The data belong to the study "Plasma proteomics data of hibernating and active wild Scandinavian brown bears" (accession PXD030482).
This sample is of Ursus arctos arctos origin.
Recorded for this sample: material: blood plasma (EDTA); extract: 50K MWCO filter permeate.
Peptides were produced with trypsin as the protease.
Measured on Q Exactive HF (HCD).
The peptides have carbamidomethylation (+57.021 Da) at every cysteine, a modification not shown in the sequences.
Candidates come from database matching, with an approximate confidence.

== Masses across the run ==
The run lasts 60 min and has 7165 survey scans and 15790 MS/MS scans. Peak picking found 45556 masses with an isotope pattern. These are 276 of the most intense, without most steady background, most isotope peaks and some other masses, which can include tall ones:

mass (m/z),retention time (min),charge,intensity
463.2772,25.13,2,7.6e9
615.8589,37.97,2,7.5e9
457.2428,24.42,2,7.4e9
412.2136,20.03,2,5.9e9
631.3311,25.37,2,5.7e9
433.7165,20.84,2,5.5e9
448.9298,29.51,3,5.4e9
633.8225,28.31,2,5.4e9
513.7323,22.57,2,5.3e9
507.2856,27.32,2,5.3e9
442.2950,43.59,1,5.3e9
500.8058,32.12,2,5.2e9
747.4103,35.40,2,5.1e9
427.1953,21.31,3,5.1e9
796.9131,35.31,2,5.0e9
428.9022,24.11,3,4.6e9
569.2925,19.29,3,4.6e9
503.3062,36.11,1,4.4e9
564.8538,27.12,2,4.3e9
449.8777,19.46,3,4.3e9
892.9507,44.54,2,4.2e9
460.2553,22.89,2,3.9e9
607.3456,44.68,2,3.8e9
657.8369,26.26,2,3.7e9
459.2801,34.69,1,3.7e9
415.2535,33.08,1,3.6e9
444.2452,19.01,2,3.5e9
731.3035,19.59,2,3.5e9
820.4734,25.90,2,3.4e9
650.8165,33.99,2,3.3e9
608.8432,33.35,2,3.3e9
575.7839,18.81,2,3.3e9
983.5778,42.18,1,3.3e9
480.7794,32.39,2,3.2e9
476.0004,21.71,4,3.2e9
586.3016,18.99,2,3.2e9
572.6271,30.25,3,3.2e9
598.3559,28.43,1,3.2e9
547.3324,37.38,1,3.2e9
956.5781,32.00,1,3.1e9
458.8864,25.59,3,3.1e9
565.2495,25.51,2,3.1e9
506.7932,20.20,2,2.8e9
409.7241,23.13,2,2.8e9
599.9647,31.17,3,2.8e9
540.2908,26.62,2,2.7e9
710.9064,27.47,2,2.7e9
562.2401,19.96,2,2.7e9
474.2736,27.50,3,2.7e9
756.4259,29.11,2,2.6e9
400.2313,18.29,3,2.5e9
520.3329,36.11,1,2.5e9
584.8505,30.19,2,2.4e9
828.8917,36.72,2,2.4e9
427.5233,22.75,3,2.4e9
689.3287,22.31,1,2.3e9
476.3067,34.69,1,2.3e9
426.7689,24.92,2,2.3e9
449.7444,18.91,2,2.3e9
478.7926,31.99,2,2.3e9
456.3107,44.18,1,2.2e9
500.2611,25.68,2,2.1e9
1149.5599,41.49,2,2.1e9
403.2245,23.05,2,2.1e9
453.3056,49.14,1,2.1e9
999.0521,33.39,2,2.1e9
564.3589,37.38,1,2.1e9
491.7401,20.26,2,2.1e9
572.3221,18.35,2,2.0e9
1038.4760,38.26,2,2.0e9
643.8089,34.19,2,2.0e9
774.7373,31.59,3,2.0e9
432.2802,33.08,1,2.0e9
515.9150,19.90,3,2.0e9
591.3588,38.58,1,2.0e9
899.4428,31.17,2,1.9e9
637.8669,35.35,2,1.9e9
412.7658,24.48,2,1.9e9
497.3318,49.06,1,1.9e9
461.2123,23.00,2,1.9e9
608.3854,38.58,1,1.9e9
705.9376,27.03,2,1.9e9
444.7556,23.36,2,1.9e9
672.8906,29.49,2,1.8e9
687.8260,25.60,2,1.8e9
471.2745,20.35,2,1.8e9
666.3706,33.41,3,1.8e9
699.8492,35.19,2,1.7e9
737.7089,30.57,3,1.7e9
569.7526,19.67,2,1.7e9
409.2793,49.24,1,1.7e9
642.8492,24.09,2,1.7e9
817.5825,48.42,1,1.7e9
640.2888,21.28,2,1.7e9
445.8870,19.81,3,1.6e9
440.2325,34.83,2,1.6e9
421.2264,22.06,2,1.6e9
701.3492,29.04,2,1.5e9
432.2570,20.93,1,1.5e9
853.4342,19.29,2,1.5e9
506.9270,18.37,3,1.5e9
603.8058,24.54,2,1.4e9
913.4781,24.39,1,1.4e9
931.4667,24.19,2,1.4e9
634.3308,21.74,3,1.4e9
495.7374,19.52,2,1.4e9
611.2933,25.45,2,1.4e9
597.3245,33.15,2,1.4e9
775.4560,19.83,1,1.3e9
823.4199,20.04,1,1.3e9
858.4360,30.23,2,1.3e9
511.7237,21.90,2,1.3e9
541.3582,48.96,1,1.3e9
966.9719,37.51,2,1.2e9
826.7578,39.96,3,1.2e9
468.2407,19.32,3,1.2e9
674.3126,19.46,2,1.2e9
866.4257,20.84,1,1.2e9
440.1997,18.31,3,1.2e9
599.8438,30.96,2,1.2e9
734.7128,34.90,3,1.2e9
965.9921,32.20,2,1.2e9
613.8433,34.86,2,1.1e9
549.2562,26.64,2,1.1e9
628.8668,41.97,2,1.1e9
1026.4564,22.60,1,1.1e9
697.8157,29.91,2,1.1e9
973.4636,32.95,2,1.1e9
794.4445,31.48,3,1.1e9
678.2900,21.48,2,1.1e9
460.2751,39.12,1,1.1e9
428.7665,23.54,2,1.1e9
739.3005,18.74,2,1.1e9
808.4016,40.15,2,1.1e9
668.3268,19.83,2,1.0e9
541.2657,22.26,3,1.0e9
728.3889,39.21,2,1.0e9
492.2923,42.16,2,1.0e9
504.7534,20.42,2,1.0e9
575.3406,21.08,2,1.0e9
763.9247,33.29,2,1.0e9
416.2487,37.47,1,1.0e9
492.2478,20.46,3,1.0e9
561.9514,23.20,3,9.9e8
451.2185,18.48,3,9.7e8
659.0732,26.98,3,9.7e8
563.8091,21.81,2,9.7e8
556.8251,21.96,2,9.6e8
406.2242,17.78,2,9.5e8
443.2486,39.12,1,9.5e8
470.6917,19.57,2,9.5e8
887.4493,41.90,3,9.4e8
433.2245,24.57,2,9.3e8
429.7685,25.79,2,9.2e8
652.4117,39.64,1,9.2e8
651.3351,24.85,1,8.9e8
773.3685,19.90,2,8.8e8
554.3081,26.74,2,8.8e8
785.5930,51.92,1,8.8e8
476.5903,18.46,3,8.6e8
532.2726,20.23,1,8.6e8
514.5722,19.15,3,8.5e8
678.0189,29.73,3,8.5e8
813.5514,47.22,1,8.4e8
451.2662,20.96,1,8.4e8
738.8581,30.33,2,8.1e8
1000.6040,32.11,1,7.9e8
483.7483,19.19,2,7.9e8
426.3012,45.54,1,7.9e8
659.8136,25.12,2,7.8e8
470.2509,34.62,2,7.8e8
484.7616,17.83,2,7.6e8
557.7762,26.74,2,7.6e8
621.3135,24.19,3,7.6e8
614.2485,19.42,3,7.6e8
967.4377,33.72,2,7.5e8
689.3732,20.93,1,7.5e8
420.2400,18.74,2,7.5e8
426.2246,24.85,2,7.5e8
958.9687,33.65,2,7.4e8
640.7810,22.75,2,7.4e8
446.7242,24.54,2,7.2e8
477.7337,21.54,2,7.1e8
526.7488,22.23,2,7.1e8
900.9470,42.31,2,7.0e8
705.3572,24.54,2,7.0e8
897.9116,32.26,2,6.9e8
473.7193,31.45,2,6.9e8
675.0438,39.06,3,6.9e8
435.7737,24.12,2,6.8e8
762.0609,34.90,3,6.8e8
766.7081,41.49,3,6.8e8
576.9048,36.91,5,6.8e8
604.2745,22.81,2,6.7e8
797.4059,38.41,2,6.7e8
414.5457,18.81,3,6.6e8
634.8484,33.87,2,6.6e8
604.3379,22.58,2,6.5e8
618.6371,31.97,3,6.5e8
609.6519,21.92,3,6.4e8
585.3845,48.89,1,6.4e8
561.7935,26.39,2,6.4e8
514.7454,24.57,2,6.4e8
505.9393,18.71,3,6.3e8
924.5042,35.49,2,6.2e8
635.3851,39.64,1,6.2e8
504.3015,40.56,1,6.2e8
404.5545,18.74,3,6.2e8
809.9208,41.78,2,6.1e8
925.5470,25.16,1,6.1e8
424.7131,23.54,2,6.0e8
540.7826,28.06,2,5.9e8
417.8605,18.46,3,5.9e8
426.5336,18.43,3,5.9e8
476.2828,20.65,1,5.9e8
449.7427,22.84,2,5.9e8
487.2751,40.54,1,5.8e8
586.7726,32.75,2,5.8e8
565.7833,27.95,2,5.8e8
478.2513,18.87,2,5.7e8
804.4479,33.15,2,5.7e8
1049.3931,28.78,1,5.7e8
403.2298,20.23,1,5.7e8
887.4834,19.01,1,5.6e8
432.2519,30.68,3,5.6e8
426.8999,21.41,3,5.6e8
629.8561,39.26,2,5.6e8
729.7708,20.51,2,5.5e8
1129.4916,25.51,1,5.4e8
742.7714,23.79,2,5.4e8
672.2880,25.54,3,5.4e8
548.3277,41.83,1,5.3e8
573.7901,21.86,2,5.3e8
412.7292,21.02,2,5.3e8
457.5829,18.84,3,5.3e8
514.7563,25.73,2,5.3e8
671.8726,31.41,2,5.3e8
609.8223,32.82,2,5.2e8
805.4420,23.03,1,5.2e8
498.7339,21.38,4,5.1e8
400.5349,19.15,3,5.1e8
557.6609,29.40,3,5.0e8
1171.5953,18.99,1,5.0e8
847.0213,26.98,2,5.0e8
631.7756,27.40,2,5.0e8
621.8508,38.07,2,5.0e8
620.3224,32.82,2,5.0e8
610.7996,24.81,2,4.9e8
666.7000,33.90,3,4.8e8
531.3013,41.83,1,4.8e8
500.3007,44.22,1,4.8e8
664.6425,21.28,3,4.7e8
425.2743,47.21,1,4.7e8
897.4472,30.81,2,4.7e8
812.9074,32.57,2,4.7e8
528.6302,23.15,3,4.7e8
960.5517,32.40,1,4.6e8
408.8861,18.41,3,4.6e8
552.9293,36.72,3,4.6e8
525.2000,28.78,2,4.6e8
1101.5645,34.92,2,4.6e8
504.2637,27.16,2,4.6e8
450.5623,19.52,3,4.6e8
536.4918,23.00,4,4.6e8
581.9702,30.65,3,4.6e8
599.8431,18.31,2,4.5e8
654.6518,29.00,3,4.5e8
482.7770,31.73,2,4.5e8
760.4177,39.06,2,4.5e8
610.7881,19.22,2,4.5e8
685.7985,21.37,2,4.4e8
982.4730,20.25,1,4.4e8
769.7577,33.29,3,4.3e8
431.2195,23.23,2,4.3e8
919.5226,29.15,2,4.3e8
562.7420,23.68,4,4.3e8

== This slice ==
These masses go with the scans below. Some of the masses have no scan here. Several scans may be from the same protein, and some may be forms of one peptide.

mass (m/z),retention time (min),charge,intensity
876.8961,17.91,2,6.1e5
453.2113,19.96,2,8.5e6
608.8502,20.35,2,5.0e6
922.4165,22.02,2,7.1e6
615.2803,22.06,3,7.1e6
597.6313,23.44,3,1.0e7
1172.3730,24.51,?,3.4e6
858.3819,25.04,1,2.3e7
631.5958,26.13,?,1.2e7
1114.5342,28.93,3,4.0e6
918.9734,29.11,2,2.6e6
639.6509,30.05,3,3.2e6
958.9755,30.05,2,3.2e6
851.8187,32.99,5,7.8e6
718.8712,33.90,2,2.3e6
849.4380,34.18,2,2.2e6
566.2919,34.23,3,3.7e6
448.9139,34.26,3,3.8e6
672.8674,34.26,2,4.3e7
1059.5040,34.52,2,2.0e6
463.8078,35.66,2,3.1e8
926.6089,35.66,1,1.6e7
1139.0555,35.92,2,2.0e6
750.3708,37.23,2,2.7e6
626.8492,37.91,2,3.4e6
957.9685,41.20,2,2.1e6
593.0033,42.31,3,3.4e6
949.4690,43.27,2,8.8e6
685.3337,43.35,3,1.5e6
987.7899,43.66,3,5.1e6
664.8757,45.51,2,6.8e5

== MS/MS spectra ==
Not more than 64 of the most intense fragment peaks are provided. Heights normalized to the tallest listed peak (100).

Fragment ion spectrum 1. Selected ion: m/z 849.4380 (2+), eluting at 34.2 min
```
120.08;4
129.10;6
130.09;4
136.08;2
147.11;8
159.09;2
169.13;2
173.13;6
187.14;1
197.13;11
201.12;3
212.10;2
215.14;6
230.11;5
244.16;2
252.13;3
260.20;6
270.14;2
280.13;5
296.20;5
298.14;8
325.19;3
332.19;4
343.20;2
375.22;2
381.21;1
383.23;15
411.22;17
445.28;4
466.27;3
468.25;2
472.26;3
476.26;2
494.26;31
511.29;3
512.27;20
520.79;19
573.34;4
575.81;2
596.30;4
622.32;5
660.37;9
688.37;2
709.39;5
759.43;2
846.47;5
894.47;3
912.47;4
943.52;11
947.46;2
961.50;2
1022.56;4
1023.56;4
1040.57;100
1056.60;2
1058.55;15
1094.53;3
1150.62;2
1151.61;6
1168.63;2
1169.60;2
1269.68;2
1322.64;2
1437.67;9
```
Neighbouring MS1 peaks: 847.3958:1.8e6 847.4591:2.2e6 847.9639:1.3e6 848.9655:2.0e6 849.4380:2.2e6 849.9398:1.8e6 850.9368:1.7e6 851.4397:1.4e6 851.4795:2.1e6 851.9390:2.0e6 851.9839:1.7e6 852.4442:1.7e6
Fragment matches: y1 147.11 | y2 260.20 | y3 375.22 | b9 947.46 | b10 1094.53 | b12 1322.64 | b13 1437.67 | y1-H2O 129.10 | y1-NH3 130.09 | y8-NH3 2+ 468.25 | imm. F 120.08
Proposed sequence: GRDAMLTTTFLDDIK with an M+1 precursor
Confidence: 70%
From: Complement component C9 (C9, A0A384C7Q7, Ursus maritimus), if the peptide is right

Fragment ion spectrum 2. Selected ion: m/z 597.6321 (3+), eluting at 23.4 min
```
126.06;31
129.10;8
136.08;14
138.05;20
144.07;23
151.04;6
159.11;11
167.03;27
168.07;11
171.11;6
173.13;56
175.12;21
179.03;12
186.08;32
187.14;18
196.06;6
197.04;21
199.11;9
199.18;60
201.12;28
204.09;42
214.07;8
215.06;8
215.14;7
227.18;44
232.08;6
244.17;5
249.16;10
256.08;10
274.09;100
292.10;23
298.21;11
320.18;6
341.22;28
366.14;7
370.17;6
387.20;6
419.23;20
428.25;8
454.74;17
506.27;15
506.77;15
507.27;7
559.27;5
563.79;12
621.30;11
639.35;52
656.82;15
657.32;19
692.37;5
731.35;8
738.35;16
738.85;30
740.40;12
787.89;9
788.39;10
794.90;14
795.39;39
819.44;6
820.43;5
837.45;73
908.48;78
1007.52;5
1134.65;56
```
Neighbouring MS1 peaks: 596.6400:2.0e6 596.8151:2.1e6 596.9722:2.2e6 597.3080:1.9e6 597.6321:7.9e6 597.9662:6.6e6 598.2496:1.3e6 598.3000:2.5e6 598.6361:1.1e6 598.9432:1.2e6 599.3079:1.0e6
Fragment matches: y2 244.17 | y3 341.22 | y3 2+ 171.11 | y4 428.25 | y6 639.35 | y6 2+ 320.18 | y7 740.40 | y8 837.45 | y8 2+ 419.23 | y9 908.48 | y9 2+ 454.74 | b2 227.18 | b3 298.21 | y1-H2O 129.10 | y8-H2O 819.44 | a2 199.18 | HexNAc fragment oxonium 138.05 | HexNAc fragment oxonium 144.07 | HexNAc-2H2O oxonium 168.07 | HexNAc-H2O oxonium 186.08 | HexNAc oxonium 204.09 | NeuAc-H2O oxonium 274.09 | NeuAc oxonium 292.10 | HexHexNAc oxonium 366.14 | Y0 1134.65 | internal PT 199.11
Proposed sequence: IIAPTPNSPPK with O-linked sugar of composition HexNAc1Hex1NeuAc1 (+656.228 Da) (unlocalised)
Confidence: 90%
From: Fetuin B (FETUB, A0A452RLE8, Ursus americanus)

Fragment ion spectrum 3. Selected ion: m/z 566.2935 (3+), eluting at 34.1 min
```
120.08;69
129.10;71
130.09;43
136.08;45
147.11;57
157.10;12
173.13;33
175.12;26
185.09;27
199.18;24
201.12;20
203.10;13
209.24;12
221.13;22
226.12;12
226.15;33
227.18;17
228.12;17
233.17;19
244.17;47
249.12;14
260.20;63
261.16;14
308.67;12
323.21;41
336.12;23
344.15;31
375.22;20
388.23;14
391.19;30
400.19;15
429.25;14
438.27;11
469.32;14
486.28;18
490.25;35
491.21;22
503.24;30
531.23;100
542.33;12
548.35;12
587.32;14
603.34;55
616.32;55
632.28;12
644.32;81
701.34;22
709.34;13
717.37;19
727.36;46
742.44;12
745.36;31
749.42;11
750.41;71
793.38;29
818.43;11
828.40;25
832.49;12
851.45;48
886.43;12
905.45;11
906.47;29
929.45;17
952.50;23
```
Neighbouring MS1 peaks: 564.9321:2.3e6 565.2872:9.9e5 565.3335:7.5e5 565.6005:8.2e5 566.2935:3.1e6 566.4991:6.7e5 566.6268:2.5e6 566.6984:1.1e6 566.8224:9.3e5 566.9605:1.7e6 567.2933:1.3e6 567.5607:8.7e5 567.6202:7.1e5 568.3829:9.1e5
Fragment matches: y1 147.11 | y2 260.20 | y3 375.22 | y4 490.25 | y5 603.34 | y6 750.41 | y7 851.45 | y8 952.50 | b4 400.19 | b5 531.23 | b6 644.32 | b7 745.36 | y1-H2O 129.10 | y1-NH3 130.09 | b7-H2O 727.36 | b8-H2O 828.40 | b9-H2O 929.45 | a5 503.24 | a6 616.32 | a7 717.37 | internal TT-H2O 185.09 | internal TT 203.10 | internal TF-CO 221.13 | internal FL-CO 233.17 | internal TF 249.12 | internal FL 261.16 | internal LDD 344.15 | imm. F 120.08
Proposed sequence: GRDAMLTTTFLDDIK
Confidence: 99%
From: Complement component C9 (C9, A0A384C7Q7, Ursus maritimus)

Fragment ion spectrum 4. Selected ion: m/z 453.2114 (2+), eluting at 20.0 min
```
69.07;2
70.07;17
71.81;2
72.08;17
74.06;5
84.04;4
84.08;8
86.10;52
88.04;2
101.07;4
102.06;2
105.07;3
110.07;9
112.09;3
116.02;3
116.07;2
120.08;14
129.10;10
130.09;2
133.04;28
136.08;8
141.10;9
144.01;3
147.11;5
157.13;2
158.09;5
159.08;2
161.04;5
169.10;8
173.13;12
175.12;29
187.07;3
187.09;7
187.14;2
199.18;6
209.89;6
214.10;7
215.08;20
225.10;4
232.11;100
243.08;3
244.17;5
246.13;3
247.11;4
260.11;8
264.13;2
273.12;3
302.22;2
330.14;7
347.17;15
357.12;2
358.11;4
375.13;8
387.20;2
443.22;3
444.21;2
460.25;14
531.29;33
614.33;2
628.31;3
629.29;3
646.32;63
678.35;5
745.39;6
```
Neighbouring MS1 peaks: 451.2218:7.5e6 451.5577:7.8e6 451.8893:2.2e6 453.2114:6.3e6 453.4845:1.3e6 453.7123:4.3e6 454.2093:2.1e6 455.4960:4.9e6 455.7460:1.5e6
Fragment matches: y1 175.12 | y3 347.17 | y4 460.25 | y5 531.29 | y6 646.32 | y7 745.39 | b2 260.11 | b3 375.13 | y1-NH3 158.09 | y2-NH3 273.12 | y3-NH3 330.14 | y4-NH3 443.22 | y6-H2O 628.31 | y6-NH3 629.29 | b3-H2O 357.12 | a1 133.04 | a2 232.11 | internal DA-CO 159.08 | internal DA 187.07 | imm. V 72.08 | imm. L/I 86.10 | imm. D 88.04 | imm. R-NH3 112.09
Proposed sequence: CVDALGDR
Confidence: 99%
From: Complement component C9 (C9, A0A384C7Q7, Ursus maritimus)

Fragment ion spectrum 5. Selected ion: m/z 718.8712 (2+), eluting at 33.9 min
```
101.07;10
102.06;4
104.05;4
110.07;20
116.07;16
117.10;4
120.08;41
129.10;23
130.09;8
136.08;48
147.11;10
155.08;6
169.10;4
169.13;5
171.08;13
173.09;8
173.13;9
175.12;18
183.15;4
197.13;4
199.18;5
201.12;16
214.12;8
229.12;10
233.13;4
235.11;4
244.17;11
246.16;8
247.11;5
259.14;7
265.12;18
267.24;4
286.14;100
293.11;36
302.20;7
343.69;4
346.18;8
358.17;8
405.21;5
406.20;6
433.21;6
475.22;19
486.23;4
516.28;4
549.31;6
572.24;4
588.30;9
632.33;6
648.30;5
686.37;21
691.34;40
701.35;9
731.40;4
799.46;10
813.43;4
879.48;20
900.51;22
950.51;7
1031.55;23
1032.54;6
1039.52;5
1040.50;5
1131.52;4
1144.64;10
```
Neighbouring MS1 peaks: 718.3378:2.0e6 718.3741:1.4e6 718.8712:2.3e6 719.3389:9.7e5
Fragment matches: y1 175.12 | y4 549.31 | y5 686.37 | y5 2+ 343.69 | y6 799.46 | y7 900.51 | y8 1031.55 | y8 2+ 516.28 | y9 1144.64 | b2 293.11 | b3 406.20 | a2 265.12 | internal EIMT 475.22 | imm. E 102.06 | imm. M 104.05 | imm. H 110.07 | imm. F 120.08 | imm. Y 136.08
Proposed sequence: YEIMTIHNLFR
Confidence: 99%
From: Serpin family D member 1 (SERPIND1, A0A452QRX9, Ursus americanus)

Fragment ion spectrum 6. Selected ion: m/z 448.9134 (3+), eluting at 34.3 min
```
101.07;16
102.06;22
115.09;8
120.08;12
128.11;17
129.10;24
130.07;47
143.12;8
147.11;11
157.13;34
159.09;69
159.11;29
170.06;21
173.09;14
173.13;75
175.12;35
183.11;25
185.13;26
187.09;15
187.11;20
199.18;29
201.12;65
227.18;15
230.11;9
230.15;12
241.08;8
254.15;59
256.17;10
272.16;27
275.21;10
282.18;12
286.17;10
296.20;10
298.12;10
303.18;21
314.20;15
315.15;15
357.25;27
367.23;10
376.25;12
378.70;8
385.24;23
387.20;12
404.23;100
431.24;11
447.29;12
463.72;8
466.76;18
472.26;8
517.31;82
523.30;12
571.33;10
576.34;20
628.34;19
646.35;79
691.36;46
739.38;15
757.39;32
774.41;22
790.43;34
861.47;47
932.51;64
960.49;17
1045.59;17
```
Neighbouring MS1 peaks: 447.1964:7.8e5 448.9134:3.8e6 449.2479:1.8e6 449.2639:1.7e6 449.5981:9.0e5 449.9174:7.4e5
Fragment matches: y1 175.12 | y2 303.18 | y3 404.23 | y4 517.31 | y5 646.35 | y6 774.41 | y7 960.49 | b2 201.12 | b3 272.16 | b4 385.24 | b5 571.33 | y3-NH3 387.20 | y5-H2O 628.34 | y6-NH3 757.39 | y6-H2O 2+ 378.70 | b2-H2O 183.11 | b3-H2O 254.15 | b4-H2O 367.23 | a2 173.13 | a4 357.25 | internal AI-CO 157.13 | internal TA 173.09 | internal AI 185.13 | internal TQ 230.11 | internal TAI 286.17 | internal WQ 315.15 | internal TAIW 472.26 | imm. Q 101.07 | imm. E 102.06 | imm. W 159.09
Proposed sequence: VTAIWQELTQR
Confidence: 99%
From: Superoxide dismutase [Cu-Zn] (SOD3, A0A452R3E5, Ursus americanus)
Apparently also in the isolation window: VSLLAAVDEATKK/3 at m/z 448.93, with y1 147.11 | b2 187.11 | y2 275.21 | y3 376.25 | y4 447.29 | y5 576.34 | y6 691.36 | y7 790.43 | y8 861.47 | y9 932.51 | y10 1045.59

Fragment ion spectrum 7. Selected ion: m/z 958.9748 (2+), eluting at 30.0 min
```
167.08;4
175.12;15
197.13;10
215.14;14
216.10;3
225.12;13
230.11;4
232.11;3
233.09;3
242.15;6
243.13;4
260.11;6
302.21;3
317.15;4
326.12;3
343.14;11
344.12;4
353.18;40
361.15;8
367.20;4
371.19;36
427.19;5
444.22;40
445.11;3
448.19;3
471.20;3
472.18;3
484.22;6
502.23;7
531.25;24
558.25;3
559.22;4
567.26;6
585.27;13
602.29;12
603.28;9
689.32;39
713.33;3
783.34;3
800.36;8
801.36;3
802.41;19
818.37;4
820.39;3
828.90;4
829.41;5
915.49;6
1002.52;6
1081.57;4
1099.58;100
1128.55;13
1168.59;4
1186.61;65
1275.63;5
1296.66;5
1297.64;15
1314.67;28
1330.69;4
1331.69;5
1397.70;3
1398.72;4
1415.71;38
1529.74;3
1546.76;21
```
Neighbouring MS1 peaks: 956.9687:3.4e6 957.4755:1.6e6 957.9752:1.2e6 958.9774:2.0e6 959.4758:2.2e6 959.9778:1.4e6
Fragment matches: y1 175.12 | y4 444.22 | y5 531.25 | y6 602.29 | y7 689.32 | y8 802.41 | y9 915.49 | y10 1002.52 | y11 1099.58 | y12 1186.61 | y13 1314.67 | y14 1415.71 | y15 1546.76 | b2 243.13 | b3 371.19 | b4 502.23 | b5 603.28 | b7 818.37 | y4-NH3 427.19 | y11-H2O 1081.57 | y12-H2O 1168.59 | y13-H2O 1296.66 | y14-H2O 1397.70 | y15-NH3 1529.74 | y16-H2O 2+ 828.90 | b2-H2O 225.12 | b3-H2O 353.18 | b4-H2O 484.22 | b5-H2O 585.27 | b6-H2O 713.33 | b7-H2O 800.36 | b12-H2O 1297.64 | a2 215.14 | internal QS 216.10 | internal TQ 230.11 | internal QM-CO 232.11 | internal MT 233.09 | internal IQ 242.15 | internal QM 260.11 | internal TQS 317.15 | internal QMT-H2O 343.14 | internal QMT 361.15 | internal MTQS 448.19 | y16-H2O 2+ isotope 829.41 | y14-H2O isotope 1398.72
Proposed sequence: EIQMTQSPSLLSASPGDR
Confidence: 99%
From: Ig-like domain-containing protein (A0A452S0M8, Ursus americanus)

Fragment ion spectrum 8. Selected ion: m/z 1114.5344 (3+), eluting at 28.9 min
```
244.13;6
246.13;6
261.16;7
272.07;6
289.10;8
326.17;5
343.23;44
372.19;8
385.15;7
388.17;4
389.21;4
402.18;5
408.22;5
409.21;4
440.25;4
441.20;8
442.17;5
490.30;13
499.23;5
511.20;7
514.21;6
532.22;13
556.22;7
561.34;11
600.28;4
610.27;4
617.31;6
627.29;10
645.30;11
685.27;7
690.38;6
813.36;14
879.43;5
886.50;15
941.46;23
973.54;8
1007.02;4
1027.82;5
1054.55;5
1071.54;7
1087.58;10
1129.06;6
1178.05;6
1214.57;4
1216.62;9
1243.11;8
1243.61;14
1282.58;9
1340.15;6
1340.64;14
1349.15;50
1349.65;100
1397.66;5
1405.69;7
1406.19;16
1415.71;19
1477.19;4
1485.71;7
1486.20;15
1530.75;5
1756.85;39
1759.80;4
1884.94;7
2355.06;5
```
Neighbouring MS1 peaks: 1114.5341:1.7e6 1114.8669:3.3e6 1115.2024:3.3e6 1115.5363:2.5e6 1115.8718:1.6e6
Fragment matches: y3 343.23 | y4 490.30 | y5 561.34 | y6 690.38 | y8 886.50 | y9 973.54 | y10 1087.58 | y11 1216.62 | y13 1415.71 | y14 1530.75 | y16 1756.85 | y17 1884.94 | y18 2+ 1007.02 | y19 2+ 1071.54 | y20 2+ 1129.06 | y22 2+ 1243.11 | y24 2+ 1349.15 | y25 2+ 1405.69 | y26 2+ 1485.71 | b3 244.13 | b4 372.19 | b5 532.22 | b6 645.30 | y21-NH3 2+ 1178.05 | y24-H2O 2+ 1340.15 | y24-NH3 2+ 1340.64 | y26-NH3 2+ 1477.19 | b5-H2O 514.21 | b6-H2O 627.29 | a6 617.31 | internal QC 289.10 | internal LPD 326.17 | internal VQC 388.17 | internal QCL 402.18 | internal PDLD 441.20 | internal QCLP 499.23 | internal PDLDD 556.22 | internal PDLDDE 685.27 | y22 2+ isotope 1243.61 | y24 2+ isotope 1349.65 | y25 2+ isotope 1406.19 | y26 2+ isotope 1486.20
Proposed sequence: GSVQCLPDLDDEKKPEDAQENSPVEAFPVK
Confidence: 99%
From: Fetuin B (FETUB, A0A452RLE8, Ursus americanus)

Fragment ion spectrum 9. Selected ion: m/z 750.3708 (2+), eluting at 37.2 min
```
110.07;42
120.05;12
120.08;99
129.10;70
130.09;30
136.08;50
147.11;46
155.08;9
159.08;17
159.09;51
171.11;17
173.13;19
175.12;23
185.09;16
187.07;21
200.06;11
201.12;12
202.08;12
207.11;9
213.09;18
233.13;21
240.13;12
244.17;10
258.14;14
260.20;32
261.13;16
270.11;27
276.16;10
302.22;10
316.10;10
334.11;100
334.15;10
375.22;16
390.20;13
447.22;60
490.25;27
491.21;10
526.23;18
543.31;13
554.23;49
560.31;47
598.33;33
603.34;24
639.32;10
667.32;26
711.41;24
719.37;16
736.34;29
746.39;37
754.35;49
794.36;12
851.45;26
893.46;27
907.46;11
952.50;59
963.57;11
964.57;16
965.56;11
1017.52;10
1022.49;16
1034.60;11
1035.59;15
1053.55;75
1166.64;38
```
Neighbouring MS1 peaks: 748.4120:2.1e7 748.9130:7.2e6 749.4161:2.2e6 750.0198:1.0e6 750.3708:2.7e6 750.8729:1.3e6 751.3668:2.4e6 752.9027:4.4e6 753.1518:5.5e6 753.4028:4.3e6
Relative to scan 3, the neutral mass is about 197.13 Da lighter. Shared peaks include scan 3's y1, y2, y3, y4, y5, y7 and y8. Shifted by that mass: that scan's b5 to 334.11 (b3 here).
Fragment matches: y1 147.11 | y2 260.20 | y3 375.22 | y4 490.25 | y5 603.34 | y7 851.45 | y8 952.50 | y9 1053.55 | y10 1166.64 | b2 187.07 | b3 334.11 | y1-H2O 129.10 | y1-NH3 130.09 | b3-CH4SO 270.11 | b3-H2O 316.10 | a2 159.08 | internal FLDD 491.21 | imm. F 120.08
Proposed sequence: DAM(+15.99)LTTTFLDDIK
Confidence: 99%
From: Complement component C9 (C9, A0A384C7Q7, Ursus maritimus)

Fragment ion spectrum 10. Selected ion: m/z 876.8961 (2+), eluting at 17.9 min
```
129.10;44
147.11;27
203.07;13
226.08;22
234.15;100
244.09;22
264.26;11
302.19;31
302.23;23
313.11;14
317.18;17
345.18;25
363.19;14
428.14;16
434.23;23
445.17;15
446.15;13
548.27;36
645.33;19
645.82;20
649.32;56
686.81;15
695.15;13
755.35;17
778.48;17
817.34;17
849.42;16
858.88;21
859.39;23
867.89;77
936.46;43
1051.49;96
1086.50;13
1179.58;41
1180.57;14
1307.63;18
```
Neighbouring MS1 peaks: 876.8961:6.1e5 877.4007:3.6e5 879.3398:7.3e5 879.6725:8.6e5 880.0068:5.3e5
Fragment matches: y1 147.11 | y2 234.15 | y3 363.19 | y4 434.23 | y5 548.27 | y6 649.32 | y8 849.42 | y9 936.46 | y10 1051.49 | y11 1179.58 | y12 1307.63 | y14 2+ 755.35 | b2 244.09 | b4 446.15 | b7 817.34 | y1-H2O 129.10 | y3-H2O 345.18 | y12-H2O 2+ 645.33 | y12-NH3 2+ 645.82 | b2-H2O 226.08 | b3-H2O 313.11 | b4-H2O 428.14 | b13-H2O 2+ 686.81 | p-H2O 2+ 867.89 | internal SD 203.07 | internal NSDQ 445.17
Proposed sequence: ENSDQKDSSLTNAESK
Confidence: 99%
From: Complement component C9 (C9, A0A384C7Q7, Ursus maritimus)

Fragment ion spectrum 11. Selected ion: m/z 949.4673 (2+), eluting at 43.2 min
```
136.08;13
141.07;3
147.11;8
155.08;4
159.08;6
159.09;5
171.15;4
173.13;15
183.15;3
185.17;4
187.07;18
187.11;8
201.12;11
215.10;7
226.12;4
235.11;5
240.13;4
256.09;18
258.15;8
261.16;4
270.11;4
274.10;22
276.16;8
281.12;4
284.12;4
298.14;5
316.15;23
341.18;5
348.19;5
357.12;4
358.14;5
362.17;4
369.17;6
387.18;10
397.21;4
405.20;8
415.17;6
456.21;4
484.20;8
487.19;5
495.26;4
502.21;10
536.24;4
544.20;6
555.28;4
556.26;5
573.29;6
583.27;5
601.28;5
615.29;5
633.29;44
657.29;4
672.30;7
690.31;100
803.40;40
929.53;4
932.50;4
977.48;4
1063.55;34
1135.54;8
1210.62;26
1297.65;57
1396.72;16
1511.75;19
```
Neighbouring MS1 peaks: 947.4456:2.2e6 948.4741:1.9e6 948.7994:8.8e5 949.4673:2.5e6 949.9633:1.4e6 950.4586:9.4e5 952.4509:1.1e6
Fragment matches: y1 147.11 | y2 276.16 | y3 405.20 | y4 536.24 | y5 633.29 | y6 690.31 | y7 803.40 | y9 1063.55 | y10 1210.62 | y11 1297.65 | y12 1396.72 | y13 1511.75 | b2 187.07 | b3 274.10 | b4 387.18 | b5 502.21 | b6 601.28 | y2-H2O 258.15 | y6-H2O 672.30 | b3-H2O 256.09 | b4-H2O 369.17 | b5-H2O 484.20 | b6-H2O 583.27 | a2 159.08 | a6 573.29 | internal GP 155.08 | internal SL-CO 173.13 | internal VS 187.11 | internal SL 201.12 | internal DV 215.10 | internal SF 235.11 | internal FL 261.16 | internal SLD-H2O 298.14 | internal SLD 316.15 | internal SFL 348.19 | internal PME 358.14 | internal GPME 415.17 | internal PMEE 487.19 | internal SFLF 495.26
Proposed sequence: GESLDVSFLFLGPMEEK
Confidence: 99%
From: a variant or close relative of Fetuin B (FETUB, A0A452RLE8, Ursus americanus)

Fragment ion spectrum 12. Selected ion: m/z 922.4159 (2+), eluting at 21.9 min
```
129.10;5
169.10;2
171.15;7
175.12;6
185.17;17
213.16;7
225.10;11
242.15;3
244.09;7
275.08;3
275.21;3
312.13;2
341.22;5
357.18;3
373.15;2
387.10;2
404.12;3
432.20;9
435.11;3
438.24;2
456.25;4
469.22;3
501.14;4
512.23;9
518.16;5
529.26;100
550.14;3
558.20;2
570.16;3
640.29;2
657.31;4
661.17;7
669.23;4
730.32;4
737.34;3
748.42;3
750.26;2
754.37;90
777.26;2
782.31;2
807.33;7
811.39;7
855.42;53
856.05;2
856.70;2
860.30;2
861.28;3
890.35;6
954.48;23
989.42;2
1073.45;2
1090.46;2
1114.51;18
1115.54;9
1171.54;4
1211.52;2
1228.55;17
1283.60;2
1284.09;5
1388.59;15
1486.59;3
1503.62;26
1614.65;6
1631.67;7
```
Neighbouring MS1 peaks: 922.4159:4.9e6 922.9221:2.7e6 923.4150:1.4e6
Fragment matches: y1 175.12 | y3 432.20 | y4 529.26 | y5 657.31 | y6 754.37 | y7 855.42 | y8 954.48 | y9 1114.51 | y10 1228.55 | y11 1388.59 | y12 1503.62 | y13 1631.67 | b2 213.16 | b3 341.22 | b4 456.25 | b6 730.32 | b7 890.35 | b8 989.42 | y4-NH3 512.23 | y5-NH3 640.29 | y6-NH3 737.34 | y10-NH3 1211.52 | y12-NH3 1486.59 | y13-NH3 1614.65 | y13-H2O 2+ 807.33 | b9-NH3 1073.45 | a2 185.17 | internal IQ 242.15 | internal QD 244.09 | internal CN 275.08 | internal IQD 357.18 | internal QDC 404.12 | internal CNC 435.11 | internal QDCN 518.16 | internal DCNC 550.14
Proposed sequence: VIQDCNCVTPQPPCR
Confidence: 99%
From: Ig-like domain-containing protein (A0A452VK96, Ursus maritimus)

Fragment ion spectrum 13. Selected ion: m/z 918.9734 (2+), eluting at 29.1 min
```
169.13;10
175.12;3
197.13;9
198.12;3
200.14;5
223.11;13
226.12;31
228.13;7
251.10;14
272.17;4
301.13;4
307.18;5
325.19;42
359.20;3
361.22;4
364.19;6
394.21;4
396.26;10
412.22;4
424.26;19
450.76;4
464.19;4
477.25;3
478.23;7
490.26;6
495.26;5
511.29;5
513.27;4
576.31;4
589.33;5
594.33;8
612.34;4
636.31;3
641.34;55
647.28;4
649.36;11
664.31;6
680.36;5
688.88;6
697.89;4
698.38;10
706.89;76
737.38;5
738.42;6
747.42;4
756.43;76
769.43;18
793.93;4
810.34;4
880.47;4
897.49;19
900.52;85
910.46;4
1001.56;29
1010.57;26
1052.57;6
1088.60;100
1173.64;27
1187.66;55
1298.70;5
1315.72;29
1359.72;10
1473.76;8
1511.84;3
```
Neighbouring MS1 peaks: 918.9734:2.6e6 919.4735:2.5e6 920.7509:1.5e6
Fragment matches: y1 175.12 | y2 272.17 | y3 359.20 | y6 641.34 | y7 769.43 | y8 897.49 | y9 1010.57 | y10 1173.64 | y11 1359.72 | y11 2+ 680.36 | y12 1473.76 | y12 2+ 737.38 | y13 2+ 793.93 | b2 251.10 | b3 364.19 | b4 478.23 | b5 664.31 | y8-NH3 880.47 | b5-NH3 647.28 | b6-NH3 810.34 | a2 223.11 | a5 636.31 | p-NH3 2+ 910.46 | internal NWY 464.19
Proposed sequence: SYLNWYLQKPGQSPR
Confidence: 99%
From: Ig-like domain-containing protein (A0A452SP17, Ursus americanus)

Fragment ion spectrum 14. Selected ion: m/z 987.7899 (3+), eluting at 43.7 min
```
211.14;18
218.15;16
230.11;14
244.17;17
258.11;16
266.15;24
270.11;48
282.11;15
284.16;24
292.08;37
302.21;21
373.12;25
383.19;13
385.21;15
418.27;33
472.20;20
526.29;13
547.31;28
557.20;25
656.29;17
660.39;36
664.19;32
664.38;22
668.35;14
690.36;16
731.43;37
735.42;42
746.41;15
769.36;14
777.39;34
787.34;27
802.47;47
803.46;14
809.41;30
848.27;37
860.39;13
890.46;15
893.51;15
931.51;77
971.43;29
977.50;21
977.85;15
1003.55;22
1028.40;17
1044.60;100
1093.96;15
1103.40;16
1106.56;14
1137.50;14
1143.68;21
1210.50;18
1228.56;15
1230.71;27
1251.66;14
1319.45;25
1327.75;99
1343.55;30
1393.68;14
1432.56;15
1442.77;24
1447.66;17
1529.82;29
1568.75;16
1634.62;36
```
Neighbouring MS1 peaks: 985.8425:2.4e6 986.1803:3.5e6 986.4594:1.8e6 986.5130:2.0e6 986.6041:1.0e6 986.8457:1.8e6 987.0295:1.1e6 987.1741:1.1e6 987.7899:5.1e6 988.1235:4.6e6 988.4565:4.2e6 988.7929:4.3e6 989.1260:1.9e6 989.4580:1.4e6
Fragment matches: y2 218.15 | y4 418.27 | y5 547.31 | y6 660.39 | y7 731.43 | y8 802.47 | y9 931.51 | y10 1044.60 | y11 1143.68 | y12 1230.71 | y13 1327.75 | y13 2+ 664.38 | y14 1442.77 | y15 1529.82 | b2 292.08 | b5 664.19 | b7 848.27 | b10 1103.40 | b12 1319.45 | b13 1432.56 | b15 1634.62 | internal PSV-H2O 266.15 | internal PSV 284.16 | internal CPD 373.12 | internal PSVLE 526.29 | internal PDCPS 557.20
Proposed sequence: MCPDCPSPSATDLSDPSVLEAALESLAK
Confidence: 99%
From: Fetuin B (FETUB, A0A452RLE8, Ursus americanus)

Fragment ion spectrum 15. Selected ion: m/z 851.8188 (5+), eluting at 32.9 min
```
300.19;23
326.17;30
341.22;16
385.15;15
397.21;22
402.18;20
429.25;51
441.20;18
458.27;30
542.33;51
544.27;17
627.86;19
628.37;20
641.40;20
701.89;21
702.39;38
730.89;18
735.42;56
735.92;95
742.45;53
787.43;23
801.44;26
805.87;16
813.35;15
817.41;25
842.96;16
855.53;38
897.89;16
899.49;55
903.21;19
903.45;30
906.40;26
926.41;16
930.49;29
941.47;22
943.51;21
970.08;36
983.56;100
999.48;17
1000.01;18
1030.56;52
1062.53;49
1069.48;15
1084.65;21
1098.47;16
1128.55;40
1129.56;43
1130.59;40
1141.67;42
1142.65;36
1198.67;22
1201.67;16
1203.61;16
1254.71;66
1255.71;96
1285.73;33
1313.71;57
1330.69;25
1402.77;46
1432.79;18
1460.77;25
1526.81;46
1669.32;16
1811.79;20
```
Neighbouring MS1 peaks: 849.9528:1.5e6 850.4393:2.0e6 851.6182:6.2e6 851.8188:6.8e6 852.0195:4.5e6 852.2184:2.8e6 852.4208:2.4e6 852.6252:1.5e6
Fragment matches: y6 702.39 | y7 817.41 | y8 930.49 | y11 1254.71 | y11 2+ 627.86 | y14 2+ 801.44 | y16 2+ 899.49 | y32 3+ 1203.61 | y11 isotope 1255.71
Proposed sequence: GSVQCLPDLDDEKKPEDAQENSPVEAFPVKLDLTTDPR with an M+2 precursor
Confidence: 55%
From: Fetuin B (FETUB, A0A452RLE8, Ursus americanus), if the peptide is right

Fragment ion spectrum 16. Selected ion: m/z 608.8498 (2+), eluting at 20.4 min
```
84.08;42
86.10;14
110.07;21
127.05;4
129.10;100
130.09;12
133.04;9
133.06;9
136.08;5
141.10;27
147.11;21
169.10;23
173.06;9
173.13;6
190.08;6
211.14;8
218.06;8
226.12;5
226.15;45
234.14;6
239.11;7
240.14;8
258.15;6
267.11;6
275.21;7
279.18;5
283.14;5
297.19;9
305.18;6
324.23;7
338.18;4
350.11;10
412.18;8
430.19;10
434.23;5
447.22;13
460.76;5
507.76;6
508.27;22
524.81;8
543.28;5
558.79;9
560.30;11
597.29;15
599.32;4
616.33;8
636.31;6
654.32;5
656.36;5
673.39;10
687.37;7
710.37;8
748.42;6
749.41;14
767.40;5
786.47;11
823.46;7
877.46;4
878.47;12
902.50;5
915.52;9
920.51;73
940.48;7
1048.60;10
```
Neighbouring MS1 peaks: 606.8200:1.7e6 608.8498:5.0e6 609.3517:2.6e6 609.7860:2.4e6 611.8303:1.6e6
Fragment matches: y1 147.11 | y2 234.14 | y3 305.18 | y4 434.23 | y5 597.29 | y6 710.37 | y7 823.46 | y8 920.51 | y8 2+ 460.76 | y9 1048.60 | y9 2+ 524.81 | b2 169.10 | b3 297.19 | y1-H2O 129.10 | y1-NH3 130.09 | y8-H2O 902.50 | b3-H2O 279.18 | a2 141.10 | internal PLI 324.23 | internal PLIYE 616.33 | internal PLIYEA 687.37 | imm. K-NH3 84.08 | imm. L/I 86.10 | imm. Y 136.08
Proposed sequence: APKPLIYEASK
Confidence: 99%
From: Ig-like domain-containing protein (A0A452S0M8, Ursus americanus)
Apparently also in the isolation window: GDKELLIGNEK/2 at m/z 608.33, with b2 173.06 | b4 430.19 | y4 447.22 | b5 543.28 | y5 560.30 | b6 656.36 | y6 673.39 | y7 786.47 | y8 915.52

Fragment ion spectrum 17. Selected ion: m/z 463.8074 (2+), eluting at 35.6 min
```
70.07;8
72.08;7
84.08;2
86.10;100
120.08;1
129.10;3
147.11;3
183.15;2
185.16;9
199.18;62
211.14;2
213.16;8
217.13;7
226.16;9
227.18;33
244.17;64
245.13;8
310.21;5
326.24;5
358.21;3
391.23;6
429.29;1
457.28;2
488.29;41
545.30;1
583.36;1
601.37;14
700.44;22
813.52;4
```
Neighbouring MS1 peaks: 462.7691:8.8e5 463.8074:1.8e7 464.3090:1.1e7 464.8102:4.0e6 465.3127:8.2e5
Fragment matches: y1 147.11 | y2 244.17 | y3 391.23 | y4 488.29 | y5 601.37 | y6 700.44 | y7 813.52 | b2 227.18 | b3 326.24 | y1-H2O 129.10 | y2-H2O 226.16 | a2 199.18 | internal LP-CO 183.15 | internal LV-CO 185.16 | internal LP 211.14 | internal LV 213.16 | internal PF-CO 217.13 | internal PF 245.13 | internal VLP 310.21 | internal LPF 358.21 | internal VLPF 457.28 | imm. P 70.07 | imm. V 72.08 | imm. K-NH3 84.08 | imm. L/I 86.10 | imm. F 120.08
Proposed sequence: LLVLPFPK
Confidence: 99%
From: Fetuin B (FETUB, A0A452RLE8, Ursus americanus)

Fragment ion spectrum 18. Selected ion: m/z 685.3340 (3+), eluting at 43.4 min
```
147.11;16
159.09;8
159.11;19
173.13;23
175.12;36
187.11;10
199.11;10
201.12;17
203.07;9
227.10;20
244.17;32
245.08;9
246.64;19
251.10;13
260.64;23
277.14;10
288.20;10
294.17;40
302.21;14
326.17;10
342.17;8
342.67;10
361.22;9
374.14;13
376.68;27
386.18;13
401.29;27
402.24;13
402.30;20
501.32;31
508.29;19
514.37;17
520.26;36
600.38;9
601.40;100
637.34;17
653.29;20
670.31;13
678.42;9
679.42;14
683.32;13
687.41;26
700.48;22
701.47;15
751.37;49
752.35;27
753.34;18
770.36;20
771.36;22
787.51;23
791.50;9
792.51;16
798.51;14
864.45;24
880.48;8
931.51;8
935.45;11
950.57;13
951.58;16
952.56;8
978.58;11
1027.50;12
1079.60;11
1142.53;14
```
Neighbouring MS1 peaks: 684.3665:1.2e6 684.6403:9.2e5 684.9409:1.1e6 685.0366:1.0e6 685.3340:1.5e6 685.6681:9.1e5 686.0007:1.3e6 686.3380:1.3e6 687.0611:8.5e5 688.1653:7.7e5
Fragment matches: y1 175.12 | y3 361.22 | y4 508.29 | y5 637.34 | y6 751.37 | y7 864.45 | y9 1142.53 | b6 670.31 | b6-NH3 653.29 | p 2+ 1027.50
Proposed sequence: QNLENALEDYLNEFSVR
Confidence: 99%
From: Complement component C9 (C9, A0A384C7Q7, Ursus maritimus)

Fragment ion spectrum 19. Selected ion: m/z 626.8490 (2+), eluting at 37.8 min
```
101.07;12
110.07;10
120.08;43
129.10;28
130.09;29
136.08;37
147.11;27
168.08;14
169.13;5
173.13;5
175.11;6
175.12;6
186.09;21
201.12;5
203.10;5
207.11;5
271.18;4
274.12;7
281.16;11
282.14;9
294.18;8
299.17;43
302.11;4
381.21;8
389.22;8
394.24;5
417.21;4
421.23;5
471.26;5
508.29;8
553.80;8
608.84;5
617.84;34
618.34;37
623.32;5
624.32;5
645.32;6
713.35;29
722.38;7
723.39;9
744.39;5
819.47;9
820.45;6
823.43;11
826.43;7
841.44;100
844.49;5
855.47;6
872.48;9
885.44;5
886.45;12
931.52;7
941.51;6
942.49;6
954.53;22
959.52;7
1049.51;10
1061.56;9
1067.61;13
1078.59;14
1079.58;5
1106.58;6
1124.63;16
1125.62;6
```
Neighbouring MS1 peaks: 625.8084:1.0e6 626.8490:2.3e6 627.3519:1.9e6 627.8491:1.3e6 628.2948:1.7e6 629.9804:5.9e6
Fragment matches: none
Proposed sequence: not identified

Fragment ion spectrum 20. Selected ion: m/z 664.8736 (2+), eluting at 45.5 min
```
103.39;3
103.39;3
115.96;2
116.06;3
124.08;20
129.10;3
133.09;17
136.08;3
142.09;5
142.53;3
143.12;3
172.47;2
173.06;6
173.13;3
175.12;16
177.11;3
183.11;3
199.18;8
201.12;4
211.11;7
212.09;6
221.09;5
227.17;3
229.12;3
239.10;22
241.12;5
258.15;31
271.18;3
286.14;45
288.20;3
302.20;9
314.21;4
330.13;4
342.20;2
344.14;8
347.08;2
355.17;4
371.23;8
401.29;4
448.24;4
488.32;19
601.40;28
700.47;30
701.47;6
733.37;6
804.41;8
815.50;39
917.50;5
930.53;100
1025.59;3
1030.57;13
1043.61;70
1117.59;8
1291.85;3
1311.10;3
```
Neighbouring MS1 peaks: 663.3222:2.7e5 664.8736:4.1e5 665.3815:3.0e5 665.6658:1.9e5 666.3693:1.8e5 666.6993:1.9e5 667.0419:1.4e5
Fragment matches: y1 175.12 | y2 288.20 | y3 401.29 | y4 488.32 | y5 601.40 | y6 700.47 | y7 815.50 | y8 930.53 | y9 1043.61 | b2 173.06 | b3 286.14 | y2-NH3 271.18 | a3 258.15 | internal IS-CO 173.13 | internal IS-H2O 183.11 | internal II-CO 199.18 | internal IS 201.12 | internal II 227.17 | internal ID 229.12 | internal ISL 314.21 | internal DDV 330.13 | internal IID 342.20 | internal IDD 344.14
Proposed sequence: DGIIDDVISLIR
Confidence: 99%
From: Complement component C9 (C9, A0A384C7Q7, Ursus maritimus)

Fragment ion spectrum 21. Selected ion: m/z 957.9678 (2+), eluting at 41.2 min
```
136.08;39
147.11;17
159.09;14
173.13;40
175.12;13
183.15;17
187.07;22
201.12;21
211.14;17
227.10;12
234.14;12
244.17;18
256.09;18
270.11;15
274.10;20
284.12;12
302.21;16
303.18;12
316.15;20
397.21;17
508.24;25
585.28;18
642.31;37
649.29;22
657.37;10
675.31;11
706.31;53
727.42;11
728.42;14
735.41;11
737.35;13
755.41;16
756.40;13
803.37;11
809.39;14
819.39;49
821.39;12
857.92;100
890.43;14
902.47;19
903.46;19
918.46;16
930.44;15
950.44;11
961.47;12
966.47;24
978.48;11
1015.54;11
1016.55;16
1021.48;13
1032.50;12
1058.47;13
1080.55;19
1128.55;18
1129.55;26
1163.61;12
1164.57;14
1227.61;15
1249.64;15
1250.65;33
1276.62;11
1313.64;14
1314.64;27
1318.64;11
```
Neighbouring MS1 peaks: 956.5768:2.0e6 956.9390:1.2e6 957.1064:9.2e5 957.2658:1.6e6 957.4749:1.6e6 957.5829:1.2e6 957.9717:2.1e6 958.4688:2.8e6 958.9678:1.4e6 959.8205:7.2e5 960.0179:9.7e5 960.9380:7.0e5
Fragment matches: y1 147.11 | y5 649.29 | y6 706.31 | y7 819.39 | y8 966.47 | y11 1313.64 | b2 187.07 | b3 274.10 | y6-CH4SO 642.31 | y11-CH4SO 1249.64 | b3-H2O 256.09 | internal SLD 316.15 | y11-CH4SO isotope 1250.65 | y11 isotope 1314.64
Proposed sequence: GESLDVSFLFLGPM(+15.99)EEK with an M+1 precursor
Confidence: 90%
Not ruled out: GESLDVSFLFLGP(+15.99)MEEK with an M+1 precursor [10%]
Positional isomers that this scan does not fully resolve.
From: a variant or close relative of Fetuin B (FETUB, A0A452RLE8, Ursus americanus)

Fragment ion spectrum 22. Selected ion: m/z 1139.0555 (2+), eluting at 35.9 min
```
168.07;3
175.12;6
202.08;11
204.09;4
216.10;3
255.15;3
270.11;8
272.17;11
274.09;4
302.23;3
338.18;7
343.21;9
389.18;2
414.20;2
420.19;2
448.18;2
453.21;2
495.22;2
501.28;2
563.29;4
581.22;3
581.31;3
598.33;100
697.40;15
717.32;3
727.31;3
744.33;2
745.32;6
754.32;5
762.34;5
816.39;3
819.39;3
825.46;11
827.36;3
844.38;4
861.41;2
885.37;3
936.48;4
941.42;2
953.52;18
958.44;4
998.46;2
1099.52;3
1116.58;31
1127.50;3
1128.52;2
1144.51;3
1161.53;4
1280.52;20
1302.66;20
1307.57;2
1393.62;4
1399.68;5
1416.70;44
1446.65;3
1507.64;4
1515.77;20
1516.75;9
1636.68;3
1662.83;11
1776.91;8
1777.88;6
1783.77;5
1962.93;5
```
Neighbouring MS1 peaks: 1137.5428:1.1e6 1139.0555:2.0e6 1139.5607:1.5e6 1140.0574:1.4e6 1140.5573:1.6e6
Fragment matches: none
Proposed sequence: unidentified

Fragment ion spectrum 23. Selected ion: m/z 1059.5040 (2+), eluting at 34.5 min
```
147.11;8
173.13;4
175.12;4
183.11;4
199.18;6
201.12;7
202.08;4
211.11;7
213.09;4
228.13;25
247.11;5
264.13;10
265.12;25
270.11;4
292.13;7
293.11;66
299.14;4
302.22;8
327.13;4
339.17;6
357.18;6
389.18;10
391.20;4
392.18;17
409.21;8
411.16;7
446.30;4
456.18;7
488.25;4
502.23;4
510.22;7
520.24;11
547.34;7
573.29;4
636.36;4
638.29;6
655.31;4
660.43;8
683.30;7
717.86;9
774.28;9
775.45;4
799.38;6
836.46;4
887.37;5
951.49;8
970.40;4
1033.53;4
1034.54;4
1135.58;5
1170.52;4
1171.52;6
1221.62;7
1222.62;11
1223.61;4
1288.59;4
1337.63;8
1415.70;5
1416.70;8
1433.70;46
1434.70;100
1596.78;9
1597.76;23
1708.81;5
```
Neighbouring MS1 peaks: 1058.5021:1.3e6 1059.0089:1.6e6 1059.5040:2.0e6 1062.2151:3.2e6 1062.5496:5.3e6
Fragment matches: y1 147.11 | y4 446.30 | y5 547.34 | y6 660.43 | y7 775.45 | y9 1033.53 | y11 1221.62 | y13 1433.70 | b2 293.11 | b3 392.18 | b4 520.24 | b5 683.30 | y13-H2O 1415.70 | b4-H2O 502.23 | a2 265.12 | a5 655.31 | internal EVQ-H2O 339.17 | internal EVQ 357.18 | internal QYP 389.18 | internal VQY 391.20 | internal VQYP 488.25 | y9 isotope 1034.54 | y11 isotope 1222.62 | y13-H2O isotope 1416.70 | y13 isotope 1434.70
Proposed sequence: YEVQYPDSTEEDLTSLVK with an M+2 precursor
Confidence: 99%
From: Secreted phosphoprotein 1 (SPP1, A0A452SB87, Ursus americanus)

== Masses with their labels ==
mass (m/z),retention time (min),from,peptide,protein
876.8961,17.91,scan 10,ENSDQKDSSLTNAESK,Complement component C9 (A0A384C7Q7)
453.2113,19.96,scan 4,CVDALGDR,Complement component C9 (A0A384C7Q7)
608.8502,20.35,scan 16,APKPLIYEASK,Ig-like domain-containing protein (A0A452S0M8)
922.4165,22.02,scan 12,VIQDCNCVTPQPPCR,Ig-like domain-containing protein (A0A452VK96)
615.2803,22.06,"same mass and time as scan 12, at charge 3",VIQDCNCVTPQPPCR,Ig-like domain-containing protein (A0A452VK96)
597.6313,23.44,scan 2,IIAPTPNSPPK + O-linked sugar of composition HexNAc1Hex1NeuAc1 (+656.228 Da) (site open),FETUB
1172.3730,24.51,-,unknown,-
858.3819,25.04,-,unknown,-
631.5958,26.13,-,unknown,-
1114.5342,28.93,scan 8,GSVQCLPDLDDEKKPEDAQENSPVEAFPVK,FETUB
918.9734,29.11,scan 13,SYLNWYLQKPGQSPR,Ig-like domain-containing protein (A0A452SP17)
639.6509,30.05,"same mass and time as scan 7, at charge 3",EIQMTQSPSLLSASPGDR,Ig-like domain-containing protein (A0A452S0M8)
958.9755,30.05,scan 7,EIQMTQSPSLLSASPGDR,Ig-like domain-containing protein (A0A452S0M8)
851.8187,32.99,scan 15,GSVQCLPDLDDEKKPEDAQENSPVEAFPVKLDLTTDPR with an M+2 precursor (uncertain),"FETUB, if the peptide is right"
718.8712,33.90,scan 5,YEIMTIHNLFR,SERPIND1
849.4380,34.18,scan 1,GRDAMLTTTFLDDIK with an M+1 precursor (uncertain),"Complement component C9 (A0A384C7Q7), if the peptide is right"
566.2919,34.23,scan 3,GRDAMLTTTFLDDIK,Complement component C9 (A0A384C7Q7)
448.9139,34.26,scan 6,VTAIWQELTQR,SOD3
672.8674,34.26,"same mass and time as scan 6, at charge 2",VTAIWQELTQR,SOD3
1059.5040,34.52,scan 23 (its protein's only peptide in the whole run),YEVQYPDSTEEDLTSLVK with an M+2 precursor,SPP1 (rests on one peptide)
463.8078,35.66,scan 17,LLVLPFPK,FETUB
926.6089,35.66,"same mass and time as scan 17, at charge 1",LLVLPFPK,FETUB
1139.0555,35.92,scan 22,unknown,-
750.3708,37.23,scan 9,DAM(+15.99)LTTTFLDDIK,Complement component C9 (A0A384C7Q7)
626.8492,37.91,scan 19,unknown,-
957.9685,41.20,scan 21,GESLDVSFLFLGPM(+15.99)EEK with an M+1 precursor (site uncertain),a variant or close relative of FETUB
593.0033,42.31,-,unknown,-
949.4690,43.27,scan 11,GESLDVSFLFLGPMEEK,a variant or close relative of FETUB
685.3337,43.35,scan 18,QNLENALEDYLNEFSVR,Complement component C9 (A0A384C7Q7)
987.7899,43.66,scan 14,MCPDCPSPSATDLSDPSVLEAALESLAK,FETUB
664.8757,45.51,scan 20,DGIIDDVISLIR,Complement component C9 (A0A384C7Q7)

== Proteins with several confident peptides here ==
- Scans 2, 8, 11, 14, 17 and 21: 5 peptides of Fetuin B (FETUB, A0A452RLE8, Ursus americanus) or of its close relatives. Scan 15 may belong here too.
- Scans 3, 4, 9, 10, 18 and 20: 6 peptides of Complement component C9 (C9, A0A384C7Q7, Ursus maritimus). These scans cover residues 78-85, 258-273, 314-328, 422-433 and 496-512 of its 570 residues. Scan 1 may belong here too.
- Scans 7 and 16: 2 peptides of Ig-like domain-containing protein (A0A452S0M8, Ursus americanus). These scans cover residues 10-27 and 52-62 of its 120 residues.